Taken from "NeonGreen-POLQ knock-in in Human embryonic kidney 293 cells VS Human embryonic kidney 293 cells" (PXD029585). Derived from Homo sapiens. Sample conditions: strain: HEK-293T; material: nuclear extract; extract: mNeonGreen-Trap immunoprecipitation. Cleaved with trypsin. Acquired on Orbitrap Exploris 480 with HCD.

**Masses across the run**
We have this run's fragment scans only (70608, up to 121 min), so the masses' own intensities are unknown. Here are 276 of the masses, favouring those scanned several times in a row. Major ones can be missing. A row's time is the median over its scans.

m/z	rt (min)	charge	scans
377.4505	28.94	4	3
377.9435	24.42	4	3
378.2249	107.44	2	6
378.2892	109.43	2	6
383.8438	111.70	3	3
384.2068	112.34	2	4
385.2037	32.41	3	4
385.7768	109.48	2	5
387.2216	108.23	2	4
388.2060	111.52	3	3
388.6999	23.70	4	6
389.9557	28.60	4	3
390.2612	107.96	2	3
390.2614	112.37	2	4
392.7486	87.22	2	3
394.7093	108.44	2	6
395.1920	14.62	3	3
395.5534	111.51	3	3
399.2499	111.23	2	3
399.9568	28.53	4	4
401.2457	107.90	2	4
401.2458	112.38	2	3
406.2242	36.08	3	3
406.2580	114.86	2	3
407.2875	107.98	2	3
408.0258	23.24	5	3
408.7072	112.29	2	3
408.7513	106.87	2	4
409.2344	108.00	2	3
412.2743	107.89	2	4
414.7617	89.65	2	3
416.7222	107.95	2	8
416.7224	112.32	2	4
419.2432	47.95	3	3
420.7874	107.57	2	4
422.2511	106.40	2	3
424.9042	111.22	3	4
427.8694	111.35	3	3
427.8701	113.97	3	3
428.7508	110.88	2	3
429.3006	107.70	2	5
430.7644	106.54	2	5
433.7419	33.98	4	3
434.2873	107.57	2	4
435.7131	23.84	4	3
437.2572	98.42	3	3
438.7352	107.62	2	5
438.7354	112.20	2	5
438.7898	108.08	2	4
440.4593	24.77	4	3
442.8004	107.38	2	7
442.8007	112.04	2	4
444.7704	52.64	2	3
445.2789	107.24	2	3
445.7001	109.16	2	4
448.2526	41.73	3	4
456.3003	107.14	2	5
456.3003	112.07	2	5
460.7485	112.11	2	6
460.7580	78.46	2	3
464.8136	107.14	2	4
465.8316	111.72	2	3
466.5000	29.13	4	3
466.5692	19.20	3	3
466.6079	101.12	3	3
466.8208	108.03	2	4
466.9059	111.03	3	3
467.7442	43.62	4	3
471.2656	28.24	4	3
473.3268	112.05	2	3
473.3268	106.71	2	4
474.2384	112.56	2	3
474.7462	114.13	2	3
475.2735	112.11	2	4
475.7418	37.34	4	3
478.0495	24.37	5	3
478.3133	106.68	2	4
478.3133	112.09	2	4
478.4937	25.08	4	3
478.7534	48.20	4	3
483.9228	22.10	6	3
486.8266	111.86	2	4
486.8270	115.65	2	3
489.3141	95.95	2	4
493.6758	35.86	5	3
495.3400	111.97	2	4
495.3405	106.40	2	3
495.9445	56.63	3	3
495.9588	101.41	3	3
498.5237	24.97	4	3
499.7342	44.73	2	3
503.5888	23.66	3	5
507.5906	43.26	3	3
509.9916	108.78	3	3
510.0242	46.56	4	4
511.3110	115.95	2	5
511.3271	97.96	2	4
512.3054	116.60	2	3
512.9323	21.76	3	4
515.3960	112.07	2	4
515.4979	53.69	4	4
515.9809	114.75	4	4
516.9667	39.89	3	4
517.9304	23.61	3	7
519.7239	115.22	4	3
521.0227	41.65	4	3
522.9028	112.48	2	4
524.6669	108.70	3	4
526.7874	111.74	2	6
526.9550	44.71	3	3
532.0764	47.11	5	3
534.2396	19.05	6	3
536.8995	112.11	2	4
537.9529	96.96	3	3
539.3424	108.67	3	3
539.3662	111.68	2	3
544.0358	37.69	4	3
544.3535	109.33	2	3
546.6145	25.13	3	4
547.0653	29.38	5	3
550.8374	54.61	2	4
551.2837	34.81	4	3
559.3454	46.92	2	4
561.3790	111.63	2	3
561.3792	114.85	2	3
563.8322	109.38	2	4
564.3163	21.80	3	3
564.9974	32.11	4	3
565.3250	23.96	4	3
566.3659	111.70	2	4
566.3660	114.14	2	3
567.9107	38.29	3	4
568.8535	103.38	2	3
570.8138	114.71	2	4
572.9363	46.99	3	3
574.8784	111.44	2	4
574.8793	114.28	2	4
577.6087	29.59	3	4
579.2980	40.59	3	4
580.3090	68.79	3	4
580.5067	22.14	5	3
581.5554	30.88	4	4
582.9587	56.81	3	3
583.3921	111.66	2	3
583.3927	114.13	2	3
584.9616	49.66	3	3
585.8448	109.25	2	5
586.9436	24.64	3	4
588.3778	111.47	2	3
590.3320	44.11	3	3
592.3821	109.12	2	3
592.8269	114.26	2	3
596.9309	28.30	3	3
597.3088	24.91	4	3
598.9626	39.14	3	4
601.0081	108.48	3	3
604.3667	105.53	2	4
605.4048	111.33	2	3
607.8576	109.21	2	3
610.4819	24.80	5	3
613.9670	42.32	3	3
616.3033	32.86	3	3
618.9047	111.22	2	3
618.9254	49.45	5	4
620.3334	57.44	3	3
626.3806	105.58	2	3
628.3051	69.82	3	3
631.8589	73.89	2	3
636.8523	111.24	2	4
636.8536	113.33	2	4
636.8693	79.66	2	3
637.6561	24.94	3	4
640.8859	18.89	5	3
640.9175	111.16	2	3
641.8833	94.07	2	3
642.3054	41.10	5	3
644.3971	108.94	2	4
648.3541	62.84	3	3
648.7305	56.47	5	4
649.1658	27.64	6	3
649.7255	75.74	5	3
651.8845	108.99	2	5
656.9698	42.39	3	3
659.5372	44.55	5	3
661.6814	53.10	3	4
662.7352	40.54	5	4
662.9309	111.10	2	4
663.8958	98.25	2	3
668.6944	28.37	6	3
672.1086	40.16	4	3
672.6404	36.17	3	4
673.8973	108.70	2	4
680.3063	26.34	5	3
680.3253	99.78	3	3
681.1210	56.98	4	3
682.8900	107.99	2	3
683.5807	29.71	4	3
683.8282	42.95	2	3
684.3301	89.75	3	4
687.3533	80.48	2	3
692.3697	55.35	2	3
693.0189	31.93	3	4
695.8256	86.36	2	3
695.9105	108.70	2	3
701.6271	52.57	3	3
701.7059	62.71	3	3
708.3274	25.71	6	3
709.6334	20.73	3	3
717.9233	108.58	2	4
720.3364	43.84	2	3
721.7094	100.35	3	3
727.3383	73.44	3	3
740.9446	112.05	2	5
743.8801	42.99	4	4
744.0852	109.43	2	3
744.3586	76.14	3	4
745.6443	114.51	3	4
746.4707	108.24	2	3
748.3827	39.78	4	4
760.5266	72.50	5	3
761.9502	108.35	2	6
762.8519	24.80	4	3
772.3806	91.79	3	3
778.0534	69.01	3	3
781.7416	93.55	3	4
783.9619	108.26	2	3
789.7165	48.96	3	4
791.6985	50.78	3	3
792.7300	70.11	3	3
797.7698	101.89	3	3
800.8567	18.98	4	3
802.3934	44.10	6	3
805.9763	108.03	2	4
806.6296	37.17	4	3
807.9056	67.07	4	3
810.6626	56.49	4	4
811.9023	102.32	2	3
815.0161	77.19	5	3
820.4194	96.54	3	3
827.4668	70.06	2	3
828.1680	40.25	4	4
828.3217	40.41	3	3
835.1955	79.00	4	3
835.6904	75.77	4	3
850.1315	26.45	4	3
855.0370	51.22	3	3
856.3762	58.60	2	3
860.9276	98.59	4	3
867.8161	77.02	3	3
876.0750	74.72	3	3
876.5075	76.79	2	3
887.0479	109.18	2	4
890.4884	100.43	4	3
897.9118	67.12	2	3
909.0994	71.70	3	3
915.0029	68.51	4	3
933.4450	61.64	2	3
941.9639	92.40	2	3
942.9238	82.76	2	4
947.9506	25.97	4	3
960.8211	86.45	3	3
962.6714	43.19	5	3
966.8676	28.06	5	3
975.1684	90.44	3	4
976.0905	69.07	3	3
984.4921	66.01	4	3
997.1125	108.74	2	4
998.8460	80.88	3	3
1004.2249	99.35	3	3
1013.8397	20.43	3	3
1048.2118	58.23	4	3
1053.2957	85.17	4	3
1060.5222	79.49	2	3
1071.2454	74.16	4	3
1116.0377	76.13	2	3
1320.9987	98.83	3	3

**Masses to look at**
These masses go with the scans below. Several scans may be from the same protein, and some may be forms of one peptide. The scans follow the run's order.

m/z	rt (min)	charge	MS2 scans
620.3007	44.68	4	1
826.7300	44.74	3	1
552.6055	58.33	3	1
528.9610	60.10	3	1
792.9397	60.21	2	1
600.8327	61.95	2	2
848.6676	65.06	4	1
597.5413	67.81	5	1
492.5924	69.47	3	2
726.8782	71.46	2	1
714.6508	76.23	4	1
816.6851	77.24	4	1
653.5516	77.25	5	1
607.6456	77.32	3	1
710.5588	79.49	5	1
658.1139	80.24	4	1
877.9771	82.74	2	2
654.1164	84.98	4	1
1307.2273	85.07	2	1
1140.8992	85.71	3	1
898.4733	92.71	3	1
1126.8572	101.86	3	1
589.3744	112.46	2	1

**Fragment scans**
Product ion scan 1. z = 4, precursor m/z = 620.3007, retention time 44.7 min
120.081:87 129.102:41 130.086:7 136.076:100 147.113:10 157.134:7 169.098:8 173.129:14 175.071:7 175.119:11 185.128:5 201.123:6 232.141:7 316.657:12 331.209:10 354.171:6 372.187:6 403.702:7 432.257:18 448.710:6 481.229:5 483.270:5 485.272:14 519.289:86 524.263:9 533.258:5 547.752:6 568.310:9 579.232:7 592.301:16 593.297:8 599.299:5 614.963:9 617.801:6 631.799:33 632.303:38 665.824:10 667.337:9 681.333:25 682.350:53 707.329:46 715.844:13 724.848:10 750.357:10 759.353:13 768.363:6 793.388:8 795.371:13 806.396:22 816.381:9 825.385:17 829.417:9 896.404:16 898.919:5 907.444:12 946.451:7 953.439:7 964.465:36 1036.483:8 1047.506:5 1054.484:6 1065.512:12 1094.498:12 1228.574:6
Assigned peaks:
120.081  imm. F
136.076  imm. Y
169.098  PA internal
173.129  TV-CO internal
175.071  b_2
175.119  y_1
201.123  TV internal
232.141  y_2
331.209  y_3
432.257  y_4
519.289  y_5
547.752  b_10^2
631.799  b_12^2
681.333  b_13^2
682.350  y_6
715.844  b_14-H2O^2
724.848  b_14^2
768.363  b_15^2
816.381  b_16-H2O^2
825.385  b_16^2
829.417  y_7
896.404  b_8
898.919  b_17^2
1094.498  b_10
Assignment: SSANVYHHPTPAVSSNFYSTVGR
Conf.: 0.99
Source protein: Homeobox protein Hox-A11 (HOXA11, P31270)
Probably mixed in: KGADIM[+15.9949]YTGTVDCWRK [z=3] - y_1 147.113, b_4 372.187, b_5 485.272, y_4 592.301, b_6 632.303, y_5 707.329, b_7 795.371, y_6 806.396, y_7 907.444, b_9 953.439, y_8 964.465, b_10 1054.484, y_9 1065.512, y_10 1228.574

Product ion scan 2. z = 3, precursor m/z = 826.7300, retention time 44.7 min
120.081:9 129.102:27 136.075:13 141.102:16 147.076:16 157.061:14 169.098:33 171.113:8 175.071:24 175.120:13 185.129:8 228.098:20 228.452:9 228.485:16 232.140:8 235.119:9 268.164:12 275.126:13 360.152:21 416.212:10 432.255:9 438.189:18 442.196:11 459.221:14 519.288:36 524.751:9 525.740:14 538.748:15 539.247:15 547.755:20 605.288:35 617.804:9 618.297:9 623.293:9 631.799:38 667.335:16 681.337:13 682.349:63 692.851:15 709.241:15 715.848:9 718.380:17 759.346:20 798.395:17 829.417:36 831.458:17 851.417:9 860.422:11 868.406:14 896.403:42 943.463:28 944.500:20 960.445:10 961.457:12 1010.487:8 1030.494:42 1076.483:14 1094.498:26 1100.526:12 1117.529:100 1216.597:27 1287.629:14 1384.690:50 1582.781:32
Same neutral mass as scan 1, in a different charge state and at about the same time. The peaks in common include scan 1's b_12^2, b_13^2, y_1, y_2, y_4, y_5, y_6 and y_7.
Assigned peaks:
120.081  imm. F
136.075  imm. Y
141.102  PA-CO internal
147.076  a_2
157.061  b_2-H2O
169.098  PA internal
171.113  AV internal
175.071  b_2
175.120  y_1
228.098  b_3-H2O
232.140  y_2
235.119  HP internal
268.164  PAV internal
275.126  HH internal
360.152  b_4
432.255  y_4
438.189  YHH internal
442.196  b_5-NH3
459.221  b_5
519.288  y_5
538.748  b_10-H2O^2
539.247  b_10-NH3^2
547.755  b_10^2
623.293  b_12-NH3^2
631.799  b_12^2
681.337  b_13^2
682.349  y_6
692.851  y_13^2
715.848  b_14-H2O^2
759.346  b_7
829.417  y_7
851.417  y_16-H2O^2
860.422  y_16^2
868.406  a_8
896.403  b_8
943.463  y_8
1010.487  y_18^2
1030.494  y_9
1076.483  b_10-H2O
1094.498  b_10
1117.529  y_10
1216.597  y_11
1287.629  y_12
1384.690  y_13
1582.781  y_15
Assignment: SSANVYHHPTPAVSSNFYSTVGR
Conf.: 0.99
Source protein: Homeobox protein Hox-A11 (HOXA11, P31270)

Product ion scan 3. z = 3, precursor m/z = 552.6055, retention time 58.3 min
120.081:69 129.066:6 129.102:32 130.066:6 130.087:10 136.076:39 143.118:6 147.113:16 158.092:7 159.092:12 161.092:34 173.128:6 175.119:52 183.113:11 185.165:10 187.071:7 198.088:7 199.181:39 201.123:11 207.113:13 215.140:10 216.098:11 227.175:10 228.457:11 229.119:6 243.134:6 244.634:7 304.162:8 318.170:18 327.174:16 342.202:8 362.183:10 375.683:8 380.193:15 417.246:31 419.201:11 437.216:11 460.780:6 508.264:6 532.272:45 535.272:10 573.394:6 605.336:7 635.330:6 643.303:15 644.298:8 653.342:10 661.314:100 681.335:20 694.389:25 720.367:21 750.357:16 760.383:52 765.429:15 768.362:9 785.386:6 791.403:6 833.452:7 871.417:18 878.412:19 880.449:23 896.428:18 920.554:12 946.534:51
Assigned peaks:
120.081  imm. F
158.092  y_1-NH3
175.119  y_1
198.088  SQ-H2O internal
201.123  VE-CO internal
215.140  a_2
216.098  SQ internal
229.119  VE internal
243.134  b_2
304.162  y_2
362.183  b_3-H2O
375.683  b_7-H2O^2
380.193  b_3
417.246  y_3
419.201  b_4-H2O
437.216  b_4
532.272  y_4
643.303  y_5-H2O
653.342  a_6
661.314  y_5
681.335  b_6
750.357  b_7-H2O
760.383  y_6
768.362  b_7
871.417  y_7-NH3
878.412  b_8-H2O
896.428  b_8
Assignment: ELHGPFSQVEDLER
Conf.: 0.99
Source protein: Kinesin-like protein KIF22 (KIF22, Q14807)

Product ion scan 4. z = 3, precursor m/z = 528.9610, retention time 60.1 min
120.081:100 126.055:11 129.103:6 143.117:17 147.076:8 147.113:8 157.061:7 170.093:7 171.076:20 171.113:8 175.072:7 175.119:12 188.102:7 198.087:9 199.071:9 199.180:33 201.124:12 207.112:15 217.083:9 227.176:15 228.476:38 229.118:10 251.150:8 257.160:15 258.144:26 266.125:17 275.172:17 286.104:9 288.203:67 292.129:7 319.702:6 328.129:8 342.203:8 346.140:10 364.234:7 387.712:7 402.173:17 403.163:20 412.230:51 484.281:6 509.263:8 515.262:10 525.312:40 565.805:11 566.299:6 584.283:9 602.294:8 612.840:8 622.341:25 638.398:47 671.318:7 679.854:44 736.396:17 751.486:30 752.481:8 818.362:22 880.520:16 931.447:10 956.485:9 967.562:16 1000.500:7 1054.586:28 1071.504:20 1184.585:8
Assigned peaks:
175.119  y_1
199.180  a_2
227.176  b_2
288.203  y_2
342.203  b_3
387.712  y_7^2
509.263  y_9^2
565.805  y_10^2
622.341  y_11^2
679.854  y_12^2
736.396  y_13^2
Assignment: ILDLLNEGSARDLR
Conf.: 0.99
Source protein: Kinesin-like protein KIF22 (KIF22, Q14807)
Probably mixed in: QSFGLSSELLLHQK [z=3] - y_1 147.113, y_2 275.172, y_3 412.230, y_4 525.312, y_5 638.398, y_6 751.486, y_7 880.520, y_8 967.562, y_9 1054.586

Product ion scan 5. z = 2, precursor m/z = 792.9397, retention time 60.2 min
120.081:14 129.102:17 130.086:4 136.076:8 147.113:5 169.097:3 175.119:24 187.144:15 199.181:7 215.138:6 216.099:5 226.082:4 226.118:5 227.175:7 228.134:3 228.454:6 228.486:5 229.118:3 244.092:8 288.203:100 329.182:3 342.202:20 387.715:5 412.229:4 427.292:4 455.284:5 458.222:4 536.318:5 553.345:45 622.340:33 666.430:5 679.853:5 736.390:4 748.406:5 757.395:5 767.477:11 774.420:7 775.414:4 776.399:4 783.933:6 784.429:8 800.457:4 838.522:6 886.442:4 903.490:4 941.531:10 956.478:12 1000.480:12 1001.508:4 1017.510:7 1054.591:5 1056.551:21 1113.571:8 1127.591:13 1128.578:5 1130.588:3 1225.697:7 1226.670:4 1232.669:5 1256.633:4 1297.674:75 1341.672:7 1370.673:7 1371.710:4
The same neutral mass as scan 4, in a different charge state and at about the same time. The peaks in common include scan 4's b_2, b_3, y_1, y_2, y_7^2, y_11^2, y_12^2 and y_13^2.
Assigned peaks:
175.119  y_1
199.181  a_2
216.099  GSA internal
226.082  NE-H2O internal
227.175  b_2
228.134  LN internal
229.118  LD internal
244.092  NE internal
288.203  y_2
342.202  b_3
387.715  y_7^2
427.292  a_4
455.284  b_4
622.340  y_11^2
679.853  y_12^2
736.390  y_13^2
757.395  y_7-NH3
774.420  y_7
783.933  prec-H2O^2
784.429  prec-NH3^2
886.442  y_8-NH3
1000.480  y_9-NH3
1017.510  y_9
1113.571  y_10-NH3
1130.588  y_10
1297.674  b_12
1341.672  y_12-NH3
Assignment: ILDLLNEGSARDLR
Conf.: 0.99
Source protein: Kinesin-like protein KIF22 (KIF22, Q14807)

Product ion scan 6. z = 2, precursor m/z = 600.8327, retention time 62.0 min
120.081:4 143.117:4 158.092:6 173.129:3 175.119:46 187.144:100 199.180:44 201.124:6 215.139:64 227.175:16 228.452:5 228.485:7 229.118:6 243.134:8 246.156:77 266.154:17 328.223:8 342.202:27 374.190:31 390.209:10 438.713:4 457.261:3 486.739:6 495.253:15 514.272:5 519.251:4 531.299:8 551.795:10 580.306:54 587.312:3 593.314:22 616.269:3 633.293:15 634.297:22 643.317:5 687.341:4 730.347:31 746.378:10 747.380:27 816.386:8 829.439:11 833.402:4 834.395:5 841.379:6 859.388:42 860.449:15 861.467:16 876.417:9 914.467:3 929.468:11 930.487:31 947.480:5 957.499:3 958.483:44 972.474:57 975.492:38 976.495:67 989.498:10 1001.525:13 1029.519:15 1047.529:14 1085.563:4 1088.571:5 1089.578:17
Compared with scan 4, the neutral mass is about 384.21 Da lighter. Recurring here: that scan's b_2, b_3 and y_1.
Assigned peaks:
158.092  y_1-NH3
175.119  y_1
199.180  a_2
227.175  b_2
246.156  y_2
342.202  b_3
390.209  y_4
519.251  y_5
616.269  y_6-NH3
633.293  y_6
746.378  y_7
Assignment: ILDLLNEGSAR
Conf.: 0.99
Source protein: Kinesin-like protein KIF22 (KIF22, Q14807)

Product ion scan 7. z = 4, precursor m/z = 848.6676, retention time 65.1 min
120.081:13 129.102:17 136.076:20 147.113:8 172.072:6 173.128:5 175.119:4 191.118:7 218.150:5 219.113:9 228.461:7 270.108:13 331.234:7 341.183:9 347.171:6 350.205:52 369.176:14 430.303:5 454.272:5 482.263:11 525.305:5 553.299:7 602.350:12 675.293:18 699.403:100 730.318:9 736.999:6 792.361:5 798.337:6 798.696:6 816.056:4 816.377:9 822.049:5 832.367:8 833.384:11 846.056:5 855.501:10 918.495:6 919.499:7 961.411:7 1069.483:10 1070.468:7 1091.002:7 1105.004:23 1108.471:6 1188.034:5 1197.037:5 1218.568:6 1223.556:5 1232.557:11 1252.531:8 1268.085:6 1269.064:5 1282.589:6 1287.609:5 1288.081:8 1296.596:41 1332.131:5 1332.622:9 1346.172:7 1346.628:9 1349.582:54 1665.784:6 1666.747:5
Assigned peaks:
129.102  y_1-H2O
136.076  imm. Y
147.113  y_1
172.072  b_2
218.150  y_2
270.108  PGD internal
331.234  y_3
350.205  y_7^2
369.176  VPGD internal
430.303  y_4
482.263  PGDVL internal
553.299  PGDVLA internal
602.350  y_6
699.403  y_7
Assignment: GNLAHCYSAEELVHRDCLQAPSAAGVPGDVLAK
Conf.: 0.90
Source protein: Homeobox protein Hox-A11 (HOXA11, P31270)
Probably mixed in: FAQPGSFEYEYAMR [z=2] - y_1 175.119, b_2 219.113, b_3 347.171, y_6 832.367, y_7 961.411, y_8 1108.471, y_10 1252.531, y_11 1349.582

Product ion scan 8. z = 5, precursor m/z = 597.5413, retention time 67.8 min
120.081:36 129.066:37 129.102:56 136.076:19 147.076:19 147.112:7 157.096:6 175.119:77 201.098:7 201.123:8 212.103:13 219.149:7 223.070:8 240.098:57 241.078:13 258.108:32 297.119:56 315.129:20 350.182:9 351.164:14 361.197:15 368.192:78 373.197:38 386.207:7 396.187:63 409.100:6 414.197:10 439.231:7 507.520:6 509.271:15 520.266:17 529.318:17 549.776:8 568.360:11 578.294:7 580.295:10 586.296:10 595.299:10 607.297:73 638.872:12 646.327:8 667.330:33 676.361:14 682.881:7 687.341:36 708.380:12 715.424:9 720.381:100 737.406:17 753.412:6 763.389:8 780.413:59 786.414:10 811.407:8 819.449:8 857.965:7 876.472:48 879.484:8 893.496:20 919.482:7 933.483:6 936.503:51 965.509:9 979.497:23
Assigned peaks:
129.102  y_1-H2O
147.112  y_1
529.318  b_5
638.872  y_11^2
753.412  y_14^2
Assignment: KAVVMPLQLIQEQAASPNAEIHILKNK
Conf.: 0.60
Source protein: Kinesin-like protein KIF22 (KIF22, Q14807), if the peptide is right

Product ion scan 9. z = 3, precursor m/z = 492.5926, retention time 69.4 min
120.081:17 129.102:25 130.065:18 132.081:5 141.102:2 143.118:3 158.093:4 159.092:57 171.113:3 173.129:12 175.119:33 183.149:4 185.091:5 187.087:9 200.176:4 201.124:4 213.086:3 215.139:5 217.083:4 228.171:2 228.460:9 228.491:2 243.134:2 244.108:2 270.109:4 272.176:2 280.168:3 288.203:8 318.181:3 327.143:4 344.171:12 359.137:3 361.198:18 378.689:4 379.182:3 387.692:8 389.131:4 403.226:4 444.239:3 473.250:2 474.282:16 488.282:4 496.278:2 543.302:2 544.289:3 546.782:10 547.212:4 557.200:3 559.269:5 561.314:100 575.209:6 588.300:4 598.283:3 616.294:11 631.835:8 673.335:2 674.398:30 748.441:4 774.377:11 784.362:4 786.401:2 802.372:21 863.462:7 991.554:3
Assigned peaks:
158.093  y_1-NH3
159.092  imm. W
173.129  IS-CO internal
175.119  y_1
200.176  a_2
201.124  IS internal
217.083  SE internal
228.171  b_2
244.108  GW internal
344.171  y_2-NH3
359.137  DGW internal
361.198  y_2
389.131  SEDG internal
474.282  y_3
543.302  y_4-H2O
544.289  y_4-NH3
559.269  b_5
561.314  y_4
588.300  a_6
598.283  b_6-H2O
616.294  b_6
674.398  y_5
774.377  a_7
784.362  b_7-H2O
802.372  b_7
Assignment: KVSEDGWISLWR
Conf.: 0.99
Source protein: Mitochondrial glutathione transporter SLC25A40 (SLC25A40, Q8TBP6)

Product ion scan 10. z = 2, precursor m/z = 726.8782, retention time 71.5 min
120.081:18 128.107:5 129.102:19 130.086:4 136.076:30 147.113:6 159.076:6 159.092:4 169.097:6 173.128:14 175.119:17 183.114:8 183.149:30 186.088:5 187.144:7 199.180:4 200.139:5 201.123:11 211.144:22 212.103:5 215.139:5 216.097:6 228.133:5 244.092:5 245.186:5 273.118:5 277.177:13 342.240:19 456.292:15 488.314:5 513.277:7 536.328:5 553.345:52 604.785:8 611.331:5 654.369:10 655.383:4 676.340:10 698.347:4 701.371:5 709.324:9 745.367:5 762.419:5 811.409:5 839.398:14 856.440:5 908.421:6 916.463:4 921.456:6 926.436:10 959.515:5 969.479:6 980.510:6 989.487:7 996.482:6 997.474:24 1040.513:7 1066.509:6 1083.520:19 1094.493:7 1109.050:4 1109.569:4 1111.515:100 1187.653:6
Assigned peaks:
136.076  imm. Y
245.186  y_2
273.118  SAN internal
342.240  y_3
513.277  b_4
604.785  b_10^2
676.340  b_5
811.409  a_6
839.398  b_6
908.421  b_7-H2O
926.436  b_7
969.479  a_8
997.474  b_8
1083.520  a_9
1094.493  b_9-NH3
1111.515  b_9
Assignment: DRLQYYSANPLL
Conf.: 0.99
Source protein: Homeobox protein Hox-A11 (HOXA11, P31270)

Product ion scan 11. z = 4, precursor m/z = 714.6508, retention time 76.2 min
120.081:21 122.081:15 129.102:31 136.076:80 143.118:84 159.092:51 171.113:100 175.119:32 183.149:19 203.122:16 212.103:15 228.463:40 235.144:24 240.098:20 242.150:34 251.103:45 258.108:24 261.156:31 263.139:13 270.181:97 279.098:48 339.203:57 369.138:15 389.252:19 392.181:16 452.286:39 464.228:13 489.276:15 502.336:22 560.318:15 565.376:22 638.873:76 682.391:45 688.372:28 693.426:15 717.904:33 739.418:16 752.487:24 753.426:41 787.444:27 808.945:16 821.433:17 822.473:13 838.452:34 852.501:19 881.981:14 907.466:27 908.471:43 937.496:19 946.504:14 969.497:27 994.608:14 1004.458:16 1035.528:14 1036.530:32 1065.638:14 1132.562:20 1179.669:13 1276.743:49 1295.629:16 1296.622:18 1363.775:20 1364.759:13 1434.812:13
Assigned peaks:
129.102  y_1-H2O
143.118  a_2
171.113  b_2
212.103  PN internal
240.098  QE-H2O internal
242.150  LQ internal
258.108  QE internal
261.156  y_2
270.181  b_3
339.203  PLQ internal
389.252  y_3
452.286  PLQL internal
502.336  y_4
565.376  PLQLI internal
638.873  y_11^2
682.391  y_12^2
693.426  PLQLIQ internal
717.904  y_13^2
739.418  b_7
752.487  y_6
753.426  y_14^2
808.945  y_15-NH3^2
852.501  b_8
881.981  y_16^2
937.496  y_17-NH3^2
994.608  y_8
1065.638  y_9
1276.743  y_11
1363.775  y_12
1434.812  y_13
Assignment: AVVMPLQLIQEQAASPNAEIHILKNK
Conf.: 0.99
Source protein: Kinesin-like protein KIF22 (KIF22, Q14807)

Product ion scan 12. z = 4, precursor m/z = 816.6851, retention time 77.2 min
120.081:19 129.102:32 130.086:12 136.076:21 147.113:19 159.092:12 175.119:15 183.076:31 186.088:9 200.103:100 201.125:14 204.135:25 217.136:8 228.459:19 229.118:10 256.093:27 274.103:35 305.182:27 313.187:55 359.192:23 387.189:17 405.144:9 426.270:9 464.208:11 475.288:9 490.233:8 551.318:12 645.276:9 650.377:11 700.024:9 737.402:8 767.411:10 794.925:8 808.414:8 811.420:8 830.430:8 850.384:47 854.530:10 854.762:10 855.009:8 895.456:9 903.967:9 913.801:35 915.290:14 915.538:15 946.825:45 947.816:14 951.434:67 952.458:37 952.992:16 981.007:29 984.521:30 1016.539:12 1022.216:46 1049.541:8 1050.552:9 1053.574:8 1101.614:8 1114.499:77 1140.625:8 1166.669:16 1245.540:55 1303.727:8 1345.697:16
Assigned peaks:
120.081  imm. F
129.102  y_1-H2O
130.086  y_1-NH3
147.113  y_1
159.092  imm. W
183.076  b_2-NH3
200.103  b_2
201.125  y_4-NH3^2
204.135  y_2
229.118  VE internal
305.182  y_3
313.187  b_3
426.270  b_4
475.288  y_5
551.318  y_10^2
700.024  y_19^3
830.430  y_15^2
895.456  y_16-NH3^2
903.967  y_16^2
913.801  y_24^3
946.825  y_25^3
981.007  y_18^2
984.521  y_26^3
1022.216  y_27^3
1049.541  y_19^2
1166.669  b_10
1303.727  b_11
1345.697  y_12
Assignment: AQLIVGWRELHGPFSQVEDLERVEGITGK
Conf.: 0.99
Source protein: Kinesin-like protein KIF22 (KIF22, Q14807)
Probably mixed in: GTDIMYTGTLDCWR [z=2] - y_1 175.119, b_3 274.103, b_4 387.189, y_3 464.208, y_7 850.384, y_8 951.434, y_9 1114.499, y_10 1245.540

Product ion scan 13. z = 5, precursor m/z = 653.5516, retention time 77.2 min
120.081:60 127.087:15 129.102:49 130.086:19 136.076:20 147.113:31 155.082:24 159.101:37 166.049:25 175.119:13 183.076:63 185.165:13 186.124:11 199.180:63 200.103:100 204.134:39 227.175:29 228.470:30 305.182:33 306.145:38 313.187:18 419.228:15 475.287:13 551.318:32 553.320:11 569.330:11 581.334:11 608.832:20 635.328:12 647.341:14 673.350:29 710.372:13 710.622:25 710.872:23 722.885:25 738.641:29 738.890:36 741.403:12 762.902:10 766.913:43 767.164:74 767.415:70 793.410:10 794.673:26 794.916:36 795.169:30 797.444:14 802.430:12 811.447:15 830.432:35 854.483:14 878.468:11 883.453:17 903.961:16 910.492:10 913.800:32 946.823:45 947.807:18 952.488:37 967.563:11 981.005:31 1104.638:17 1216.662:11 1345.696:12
Same neutral mass as scan 12, at another charge and at about the same time. Recurring here: that scan's y_5, y_10^2, y_12, y_15^2, y_16^2, y_18^2, y_24^3 and y_25^3.
Assigned peaks:
120.081  imm. F
127.087  GP-CO internal
129.102  y_1-H2O
130.086  y_1-NH3
147.113  y_1
155.082  GP internal
183.076  b_2-NH3
186.124  y_2-H2O
199.180  LI-CO internal
200.103  b_2
204.134  y_2
227.175  LI internal
305.182  y_3
313.187  b_3
475.287  y_5
551.318  y_10^2
608.832  y_11^2
635.328  y_17^3
673.350  y_12^2
722.885  y_13^2
830.432  y_15^2
903.961  y_16^2
910.492  b_16^2
913.800  y_24^3
946.823  y_25^3
952.488  y_17^2
981.005  y_18^2
1216.662  y_11
1345.696  y_12
Assignment: AQLIVGWRELHGPFSQVEDLERVEGITGK
Conf.: 0.99
Source protein: Kinesin-like protein KIF22 (KIF22, Q14807)

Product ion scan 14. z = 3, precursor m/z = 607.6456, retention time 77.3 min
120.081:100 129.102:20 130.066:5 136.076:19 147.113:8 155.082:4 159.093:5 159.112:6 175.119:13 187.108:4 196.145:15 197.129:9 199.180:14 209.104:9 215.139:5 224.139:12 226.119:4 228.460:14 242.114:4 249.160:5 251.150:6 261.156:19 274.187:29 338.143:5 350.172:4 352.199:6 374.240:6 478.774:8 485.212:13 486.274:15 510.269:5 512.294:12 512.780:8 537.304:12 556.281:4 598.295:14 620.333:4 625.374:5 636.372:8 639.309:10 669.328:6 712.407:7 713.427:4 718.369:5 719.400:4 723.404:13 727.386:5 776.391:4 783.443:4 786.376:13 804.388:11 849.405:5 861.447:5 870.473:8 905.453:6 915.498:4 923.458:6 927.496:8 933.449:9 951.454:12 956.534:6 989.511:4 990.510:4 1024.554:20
Assigned peaks:
120.081  imm. F
129.102  y_1-H2O
136.076  imm. Y
147.113  y_1
159.112  SV-CO internal
187.108  SV internal
215.139  a_2
261.156  y_2
350.172  SVY internal
374.240  y_3
510.269  b_4-H2O
537.304  y_4
636.372  y_5
639.309  b_5-H2O
723.404  y_6
776.391  a_6
786.376  b_6-H2O
804.388  b_6
870.473  y_7
923.458  a_7
933.449  b_7-H2O
951.454  b_7
Assignment: ELEREFFFSVYINK
Conf.: 0.99
Source protein: Homeobox protein Hox-A11 (HOXA11, P31270)

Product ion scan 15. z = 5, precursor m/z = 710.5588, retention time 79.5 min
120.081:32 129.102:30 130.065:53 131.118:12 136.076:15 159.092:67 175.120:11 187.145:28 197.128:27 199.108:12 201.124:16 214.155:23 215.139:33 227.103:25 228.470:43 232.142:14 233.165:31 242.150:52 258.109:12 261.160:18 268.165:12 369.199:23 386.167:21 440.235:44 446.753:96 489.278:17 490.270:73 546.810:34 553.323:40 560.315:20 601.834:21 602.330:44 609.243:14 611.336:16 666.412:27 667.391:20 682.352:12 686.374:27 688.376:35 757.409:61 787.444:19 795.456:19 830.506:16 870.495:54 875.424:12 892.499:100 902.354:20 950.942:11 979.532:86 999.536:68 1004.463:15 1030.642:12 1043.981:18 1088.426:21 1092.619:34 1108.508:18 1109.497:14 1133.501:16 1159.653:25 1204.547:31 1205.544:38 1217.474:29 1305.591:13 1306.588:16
Assigned peaks:
159.092  imm. W
175.120  y_1
199.108  EP-CO internal
201.124  SL internal
214.155  LQ-CO internal
227.103  EP internal
232.142  y_2
242.150  LQ internal
369.199  y_3
440.235  y_4
446.753  y_8^2
490.270  y_9^2
546.810  y_10^2
553.323  y_5
601.834  y_11-H2O^2
602.330  y_11-NH3^2
666.412  y_6
667.391  y_12^2
686.374  b_6
757.409  b_7
795.456  y_7
870.495  b_8
892.499  y_8
950.942  b_17^2
979.532  y_9
999.536  b_9
1043.981  b_18^2
1092.619  y_10
1108.508  b_19^2
Assignment: KLESLDALEPEEKAEDCWELQISPELLAHGR
Conf.: 0.99
Source protein: Kinesin-like protein KIF22 (KIF22, Q14807)

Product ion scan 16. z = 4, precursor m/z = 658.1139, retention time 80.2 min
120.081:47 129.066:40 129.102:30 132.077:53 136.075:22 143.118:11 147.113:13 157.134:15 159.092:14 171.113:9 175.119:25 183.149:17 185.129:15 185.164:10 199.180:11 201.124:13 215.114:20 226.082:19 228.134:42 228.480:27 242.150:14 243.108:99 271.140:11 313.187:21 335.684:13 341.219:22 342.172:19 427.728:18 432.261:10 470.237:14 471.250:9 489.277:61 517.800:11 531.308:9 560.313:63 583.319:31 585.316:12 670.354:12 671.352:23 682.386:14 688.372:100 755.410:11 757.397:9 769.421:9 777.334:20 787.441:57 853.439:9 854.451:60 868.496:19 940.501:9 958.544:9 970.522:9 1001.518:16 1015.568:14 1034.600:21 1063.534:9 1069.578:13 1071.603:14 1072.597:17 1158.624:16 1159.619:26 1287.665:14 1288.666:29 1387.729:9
Assigned peaks:
129.102  y_1-H2O
143.118  a_2
147.113  y_1
171.113  b_2
313.187  y_8^3
517.800  y_9^2
755.410  b_7
868.496  b_8
1034.600  y_9
Assignment: AVVM[+15.9949]PLQLIQEQAASPNAEIHILK
Conf.: 0.90
Source protein: Kinesin-like protein KIF22 (KIF22, Q14807)

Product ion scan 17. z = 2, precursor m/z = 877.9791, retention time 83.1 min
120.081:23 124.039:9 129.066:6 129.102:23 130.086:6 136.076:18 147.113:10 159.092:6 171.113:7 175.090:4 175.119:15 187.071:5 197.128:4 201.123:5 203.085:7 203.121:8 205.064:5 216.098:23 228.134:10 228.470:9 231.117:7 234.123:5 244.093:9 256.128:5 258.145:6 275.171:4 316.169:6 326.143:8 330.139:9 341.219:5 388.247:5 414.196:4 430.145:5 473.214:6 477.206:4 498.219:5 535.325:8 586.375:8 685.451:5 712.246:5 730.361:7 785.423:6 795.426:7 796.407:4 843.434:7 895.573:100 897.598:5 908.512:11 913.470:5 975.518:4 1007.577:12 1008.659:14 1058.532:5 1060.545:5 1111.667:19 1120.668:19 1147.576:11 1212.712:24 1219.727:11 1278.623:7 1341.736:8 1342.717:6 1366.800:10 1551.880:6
Assigned peaks:
171.113  b_2
175.119  y_1
228.134  VAG internal
341.219  IVAG internal
414.196  b_4
586.375  y_6
895.573  y_9
1008.659  y_10
1111.667  y_11
1212.712  y_12
Assignment: LGENETCIPIVAGIVAR
Conf.: 0.99
Source protein: Mitochondrial glutathione transporter SLC25A40 (SLC25A40, Q8TBP6)
Probably mixed in: TNNFMSFQSYFLQK [z=2] - y_1 147.113, b_2 216.098, y_2 275.171, b_3 330.139, b_4 477.206, y_4 535.325, y_6 785.423, y_8 1060.545, y_9 1147.576, y_10 1278.623

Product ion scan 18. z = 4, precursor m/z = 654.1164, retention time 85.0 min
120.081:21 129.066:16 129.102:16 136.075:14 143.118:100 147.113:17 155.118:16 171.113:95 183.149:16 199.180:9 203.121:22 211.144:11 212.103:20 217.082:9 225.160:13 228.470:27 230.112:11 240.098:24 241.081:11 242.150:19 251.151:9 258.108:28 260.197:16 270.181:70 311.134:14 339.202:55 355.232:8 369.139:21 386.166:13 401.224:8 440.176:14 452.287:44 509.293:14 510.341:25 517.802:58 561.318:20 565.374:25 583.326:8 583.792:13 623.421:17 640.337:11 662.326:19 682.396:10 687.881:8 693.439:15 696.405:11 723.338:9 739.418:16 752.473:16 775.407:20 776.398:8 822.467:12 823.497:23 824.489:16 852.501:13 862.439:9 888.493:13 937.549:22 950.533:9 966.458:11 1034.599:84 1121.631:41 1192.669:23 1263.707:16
Compared with scan 16, the neutral mass is about 15.99 Da lighter. The peaks in common include scan 16's b_2, y_1, y_9 and y_9^2. Moved by the same mass: that scan's b_7 to 739.418, b_8 to 852.501.
Assigned peaks:
129.102  y_1-H2O
143.118  a_2
147.113  y_1
171.113  b_2
183.149  PL-CO internal
211.144  PL internal
212.103  PN internal
230.112  AAS internal
240.098  QE-H2O internal
242.150  LQ internal
251.151  IH internal
258.108  QE internal
260.197  y_2
270.181  b_3
339.202  PLQ internal
355.232  LQL internal
386.166  QEQ internal
401.224  b_4
452.287  PLQL internal
509.293  y_9-NH3^2
510.341  y_4
517.802  y_9^2
561.318  y_10^2
565.374  PLQLI internal
623.421  y_5
662.326  PNAEIH internal
739.418  b_7
752.473  y_6
823.497  y_7
852.501  b_8
937.549  y_8
1034.599  y_9
1121.631  y_10
1192.669  y_11
1263.707  y_12
Assignment: AVVMPLQLIQEQAASPNAEIHILK
Conf.: 0.99
Source protein: Kinesin-like protein KIF22 (KIF22, Q14807)

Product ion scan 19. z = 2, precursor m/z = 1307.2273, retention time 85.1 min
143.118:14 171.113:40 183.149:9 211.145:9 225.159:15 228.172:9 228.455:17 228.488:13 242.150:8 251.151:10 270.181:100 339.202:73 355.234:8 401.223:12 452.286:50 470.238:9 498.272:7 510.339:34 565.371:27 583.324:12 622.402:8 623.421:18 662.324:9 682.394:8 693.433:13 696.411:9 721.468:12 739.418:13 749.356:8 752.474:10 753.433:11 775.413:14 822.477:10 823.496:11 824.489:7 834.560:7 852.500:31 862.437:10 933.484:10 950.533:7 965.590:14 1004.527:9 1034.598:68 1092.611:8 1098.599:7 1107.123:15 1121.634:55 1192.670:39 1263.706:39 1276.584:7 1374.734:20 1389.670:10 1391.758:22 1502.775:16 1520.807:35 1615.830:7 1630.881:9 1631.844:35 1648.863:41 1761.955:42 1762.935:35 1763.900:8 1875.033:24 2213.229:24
Same neutral mass as scan 18, in a different charge state and at about the same time. The peaks in common include scan 18's y_4, y_5, y_6, y_7, y_9, y_10, y_11 and y_12.
Assigned peaks:
143.118  a_2
171.113  b_2
183.149  PL-CO internal
211.145  PL internal
242.150  LQ internal
251.151  IH internal
270.181  b_3
339.202  PLQ internal
355.234  LQL internal
401.223  b_4
452.286  PLQL internal
498.272  b_5
510.339  y_4
565.371  PLQLI internal
623.421  y_5
662.324  PNAEIH internal
693.433  PLQLIQ internal
739.418  b_7
752.474  y_6
823.496  y_7
852.500  b_8
965.590  b_9
1034.598  y_9
1098.599  y_20-NH3^2
1107.123  y_20^2
1121.634  y_10
1192.670  y_11
1263.706  y_12
1374.734  y_13-NH3
1391.758  y_13
1520.807  y_14
1631.844  y_15-NH3
1648.863  y_15
1761.955  y_16
1875.033  y_17
2213.229  y_20
Assignment: AVVMPLQLIQEQAASPNAEIHILK
Conf.: 0.99
Source protein: Kinesin-like protein KIF22 (KIF22, Q14807)

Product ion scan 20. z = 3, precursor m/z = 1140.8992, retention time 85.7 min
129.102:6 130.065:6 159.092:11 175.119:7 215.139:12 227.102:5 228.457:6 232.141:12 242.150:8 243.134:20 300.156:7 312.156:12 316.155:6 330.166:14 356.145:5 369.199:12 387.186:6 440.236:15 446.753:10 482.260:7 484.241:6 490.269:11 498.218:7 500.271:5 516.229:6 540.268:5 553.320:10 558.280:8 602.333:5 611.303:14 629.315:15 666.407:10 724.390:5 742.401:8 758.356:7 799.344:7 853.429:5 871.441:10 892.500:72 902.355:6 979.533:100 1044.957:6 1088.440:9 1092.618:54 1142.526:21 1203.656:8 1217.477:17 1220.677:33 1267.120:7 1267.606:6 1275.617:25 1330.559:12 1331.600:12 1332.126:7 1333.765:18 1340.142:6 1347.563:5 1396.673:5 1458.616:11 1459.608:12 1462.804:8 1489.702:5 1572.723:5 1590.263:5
Compared with scan 15, the neutral mass is about 128.08 Da lighter. Recurring here: scan 15's y_4, y_5, y_6, y_8, y_8^2, y_9, y_9^2 and y_10. Moved by the same mass: that scan's b_6 to 558.280 (b_5 here), b_7 to 629.315 (b_6 here), b_8 to 742.401 (b_7 here), b_9 to 871.441 (b_8 here).
Assigned peaks:
159.092  imm. W
175.119  y_1
215.139  a_2
227.102  EP internal
232.141  y_2
242.150  LQ internal
243.134  b_2
300.156  LDA internal
312.156  b_3-H2O
330.166  b_3
356.145  EPE internal
369.199  y_3
387.186  EEK internal
440.236  y_4
446.753  y_8^2
484.241  PEEK internal
490.269  y_9^2
540.268  b_5-H2O
553.320  y_5
558.280  b_5
602.333  y_11-NH3^2
611.303  b_6-H2O
629.315  b_6
666.407  y_6
724.390  b_7-H2O
742.401  b_7
853.429  b_8-H2O
871.441  b_8
892.500  y_8
979.533  y_9
1092.618  y_10
1203.656  y_11-NH3
1220.677  y_11
1275.617  y_22^2
1333.765  y_12
1340.142  y_23^2
1396.673  y_24^2
1462.804  y_13
1489.702  y_26^2
Assignment: LESLDALEPEEKAEDCWELQISPELLAHGR
Conf.: 0.90
Source protein: Kinesin-like protein KIF22 (KIF22, Q14807)

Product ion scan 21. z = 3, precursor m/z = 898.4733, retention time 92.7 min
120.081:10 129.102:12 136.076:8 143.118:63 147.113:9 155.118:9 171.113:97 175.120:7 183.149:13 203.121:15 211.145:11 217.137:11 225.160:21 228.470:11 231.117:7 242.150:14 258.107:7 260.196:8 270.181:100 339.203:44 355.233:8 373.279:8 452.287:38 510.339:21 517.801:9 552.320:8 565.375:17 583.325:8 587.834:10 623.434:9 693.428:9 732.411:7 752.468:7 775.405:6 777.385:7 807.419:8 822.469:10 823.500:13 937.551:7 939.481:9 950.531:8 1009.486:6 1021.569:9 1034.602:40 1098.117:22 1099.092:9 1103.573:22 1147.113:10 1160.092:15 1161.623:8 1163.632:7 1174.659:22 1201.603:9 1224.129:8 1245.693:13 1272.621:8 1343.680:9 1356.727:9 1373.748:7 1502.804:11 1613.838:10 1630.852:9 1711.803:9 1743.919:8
Relative to scan 19, the neutral mass is about 79.96 Da heavier. The peaks in common include scan 19's b_2, b_3, y_4, y_5, y_6, y_7 and y_9. Shifted by that mass, divided by the ion's charge: scan 19's y_10 to 1201.603, y_11 to 1272.621, y_12 to 1343.680, y_20^2 to 1147.113.
Assigned peaks:
129.102  y_1-H2O
143.118  a_2
147.113  y_1
171.113  b_2
183.149  PL-CO internal
203.121  VM-CO internal
211.145  PL internal
231.117  VM internal
242.150  LQ internal
258.107  QE internal
260.196  y_2
270.181  b_3
339.203  PLQ internal
355.233  LQL internal
373.279  y_3
452.287  PLQL internal
510.339  y_4
517.801  y_9^2
552.320  y_10-H3PO4^2
565.375  PLQLI internal
587.834  y_11-H3PO4^2
623.434  y_5
693.428  PLQLIQ internal
752.468  y_6
823.500  y_7
937.551  y_8
1034.602  y_9
1098.117  y_20-H3PO4^2
1147.113  y_20^2
1163.632  y_21-H3PO4^2
1174.659  y_11-H3PO4
1201.603  y_10
1245.693  y_12-H3PO4
1272.621  y_11
1343.680  y_12
1373.748  y_13-H3PO4
1502.804  y_14-H3PO4
1630.852  y_15-H3PO4
1711.803  y_15-NH3
1743.919  y_16-H3PO4
Assignment: AVVMPLQLIQEQAAS[+79.9663]PNAEIHILK
Conf.: 0.99
Source protein: Kinesin-like protein KIF22 (KIF22, Q14807)

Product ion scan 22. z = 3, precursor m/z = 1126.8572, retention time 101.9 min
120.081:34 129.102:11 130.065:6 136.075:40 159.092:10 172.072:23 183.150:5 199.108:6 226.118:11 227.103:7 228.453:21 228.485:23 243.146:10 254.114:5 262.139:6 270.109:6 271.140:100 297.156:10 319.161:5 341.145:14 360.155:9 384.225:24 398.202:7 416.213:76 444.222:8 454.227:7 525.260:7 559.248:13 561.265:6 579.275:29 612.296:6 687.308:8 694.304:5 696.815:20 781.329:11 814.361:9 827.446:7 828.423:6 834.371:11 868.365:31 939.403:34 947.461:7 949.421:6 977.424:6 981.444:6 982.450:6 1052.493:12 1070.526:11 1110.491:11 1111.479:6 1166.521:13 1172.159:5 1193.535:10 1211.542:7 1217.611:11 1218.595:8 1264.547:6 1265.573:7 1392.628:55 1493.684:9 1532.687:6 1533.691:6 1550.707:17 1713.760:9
Assigned peaks:
120.081  imm. F
129.102  y_1-H2O
136.075  imm. Y
172.072  b_2
199.108  TP internal
226.118  PQ internal
227.103  PE internal
243.146  a_3
254.114  b_3-NH3
262.139  y_2
270.109  PGD internal
271.140  b_3
297.156  PQA internal
319.161  y_3
341.145  PEN internal
384.225  b_4
398.202  y_4-H2O
416.213  y_4
444.222  PQAF internal
454.227  PENL internal
559.248  PQAFD internal
561.265  y_5-H2O
579.275  y_5
612.296  PENLAS internal
687.308  PQAFDQ internal
694.304  y_6
696.815  y_13^2
781.329  y_7
827.446  b_8
868.365  y_8
939.403  y_9
1052.493  y_10
1070.526  b_10
1166.521  y_11
1217.611  b_11
1392.628  y_13
1493.684  b_13
1532.687  y_15-H2O
1533.691  y_15-NH3
1550.707  y_15
1713.760  y_16
Assignment: NGVLPQAFDQFFETAYGTPENLASSDYPGDK
Conf.: 0.99
Source protein: Homeobox protein Hox-A11 (HOXA11, P31270)

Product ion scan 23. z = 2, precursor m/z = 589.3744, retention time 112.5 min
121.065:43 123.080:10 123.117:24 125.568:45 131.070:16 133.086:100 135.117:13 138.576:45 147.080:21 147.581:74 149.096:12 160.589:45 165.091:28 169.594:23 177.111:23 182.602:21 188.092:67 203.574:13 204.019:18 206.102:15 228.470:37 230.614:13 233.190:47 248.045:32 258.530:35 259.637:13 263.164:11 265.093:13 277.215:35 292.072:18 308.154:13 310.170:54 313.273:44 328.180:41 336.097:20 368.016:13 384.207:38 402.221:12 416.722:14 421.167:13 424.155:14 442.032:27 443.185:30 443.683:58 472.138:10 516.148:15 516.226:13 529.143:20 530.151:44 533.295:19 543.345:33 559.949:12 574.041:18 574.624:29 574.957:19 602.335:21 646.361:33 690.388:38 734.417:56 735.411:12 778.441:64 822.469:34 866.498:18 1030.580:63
Assigned peaks: -
Assignment: unassigned

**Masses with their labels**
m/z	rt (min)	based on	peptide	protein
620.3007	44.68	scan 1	SSANVYHHPTPAVSSNFYSTVGR	HOXA11
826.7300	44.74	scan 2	SSANVYHHPTPAVSSNFYSTVGR	HOXA11
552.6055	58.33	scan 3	ELHGPFSQVEDLER	KIF22
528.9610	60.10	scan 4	ILDLLNEGSARDLR	KIF22
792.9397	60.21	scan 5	ILDLLNEGSARDLR	KIF22
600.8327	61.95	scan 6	ILDLLNEGSAR	KIF22
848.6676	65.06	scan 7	GNLAHCYSAEELVHRDCLQAPSAAGVPGDVLAK	HOXA11
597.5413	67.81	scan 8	KAVVMPLQLIQEQAASPNAEIHILKNK (uncertain)	KIF22, if the peptide is right
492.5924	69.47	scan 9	KVSEDGWISLWR	SLC25A40
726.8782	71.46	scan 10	DRLQYYSANPLL	HOXA11
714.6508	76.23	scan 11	AVVMPLQLIQEQAASPNAEIHILKNK	KIF22
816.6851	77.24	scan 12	AQLIVGWRELHGPFSQVEDLERVEGITGK	KIF22
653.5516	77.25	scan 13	AQLIVGWRELHGPFSQVEDLERVEGITGK	KIF22
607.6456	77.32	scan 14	ELEREFFFSVYINK	HOXA11
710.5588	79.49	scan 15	KLESLDALEPEEKAEDCWELQISPELLAHGR	KIF22
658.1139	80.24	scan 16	AVVM[+15.9949]PLQLIQEQAASPNAEIHILK	KIF22
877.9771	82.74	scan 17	LGENETCIPIVAGIVAR	SLC25A40
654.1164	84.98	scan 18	AVVMPLQLIQEQAASPNAEIHILK	KIF22
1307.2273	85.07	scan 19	AVVMPLQLIQEQAASPNAEIHILK	KIF22
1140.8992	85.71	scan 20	LESLDALEPEEKAEDCWELQISPELLAHGR	KIF22
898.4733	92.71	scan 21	AVVMPLQLIQEQAAS[+79.9663]PNAEIHILK	KIF22
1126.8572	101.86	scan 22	NGVLPQAFDQFFETAYGTPENLASSDYPGDK	HOXA11
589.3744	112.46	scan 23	unassigned	-

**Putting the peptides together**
- Scans 1, 2, 7, 10, 14 and 22: 5 peptides of Homeobox protein Hox-A11 (HOXA11, P31270). These scans cover residues 77-163, 255-268 and 302-313 of its 313 residues.
- Scans 3, 4, 5, 6, 11, 12, 13, 15, 16, 18, 19, 20 and 21: 8 peptides of Kinesin-like protein KIF22 (KIF22, Q14807). These scans cover residues 529-554, 559-589, 592-605 and 615-643 of its 665 residues. Scan 8 may belong here too.
- Scans 9 and 17: 2 peptides of Mitochondrial glutathione transporter SLC25A40 (SLC25A40, Q8TBP6). These scans cover residues 136-152 and 186-197 of its 338 residues.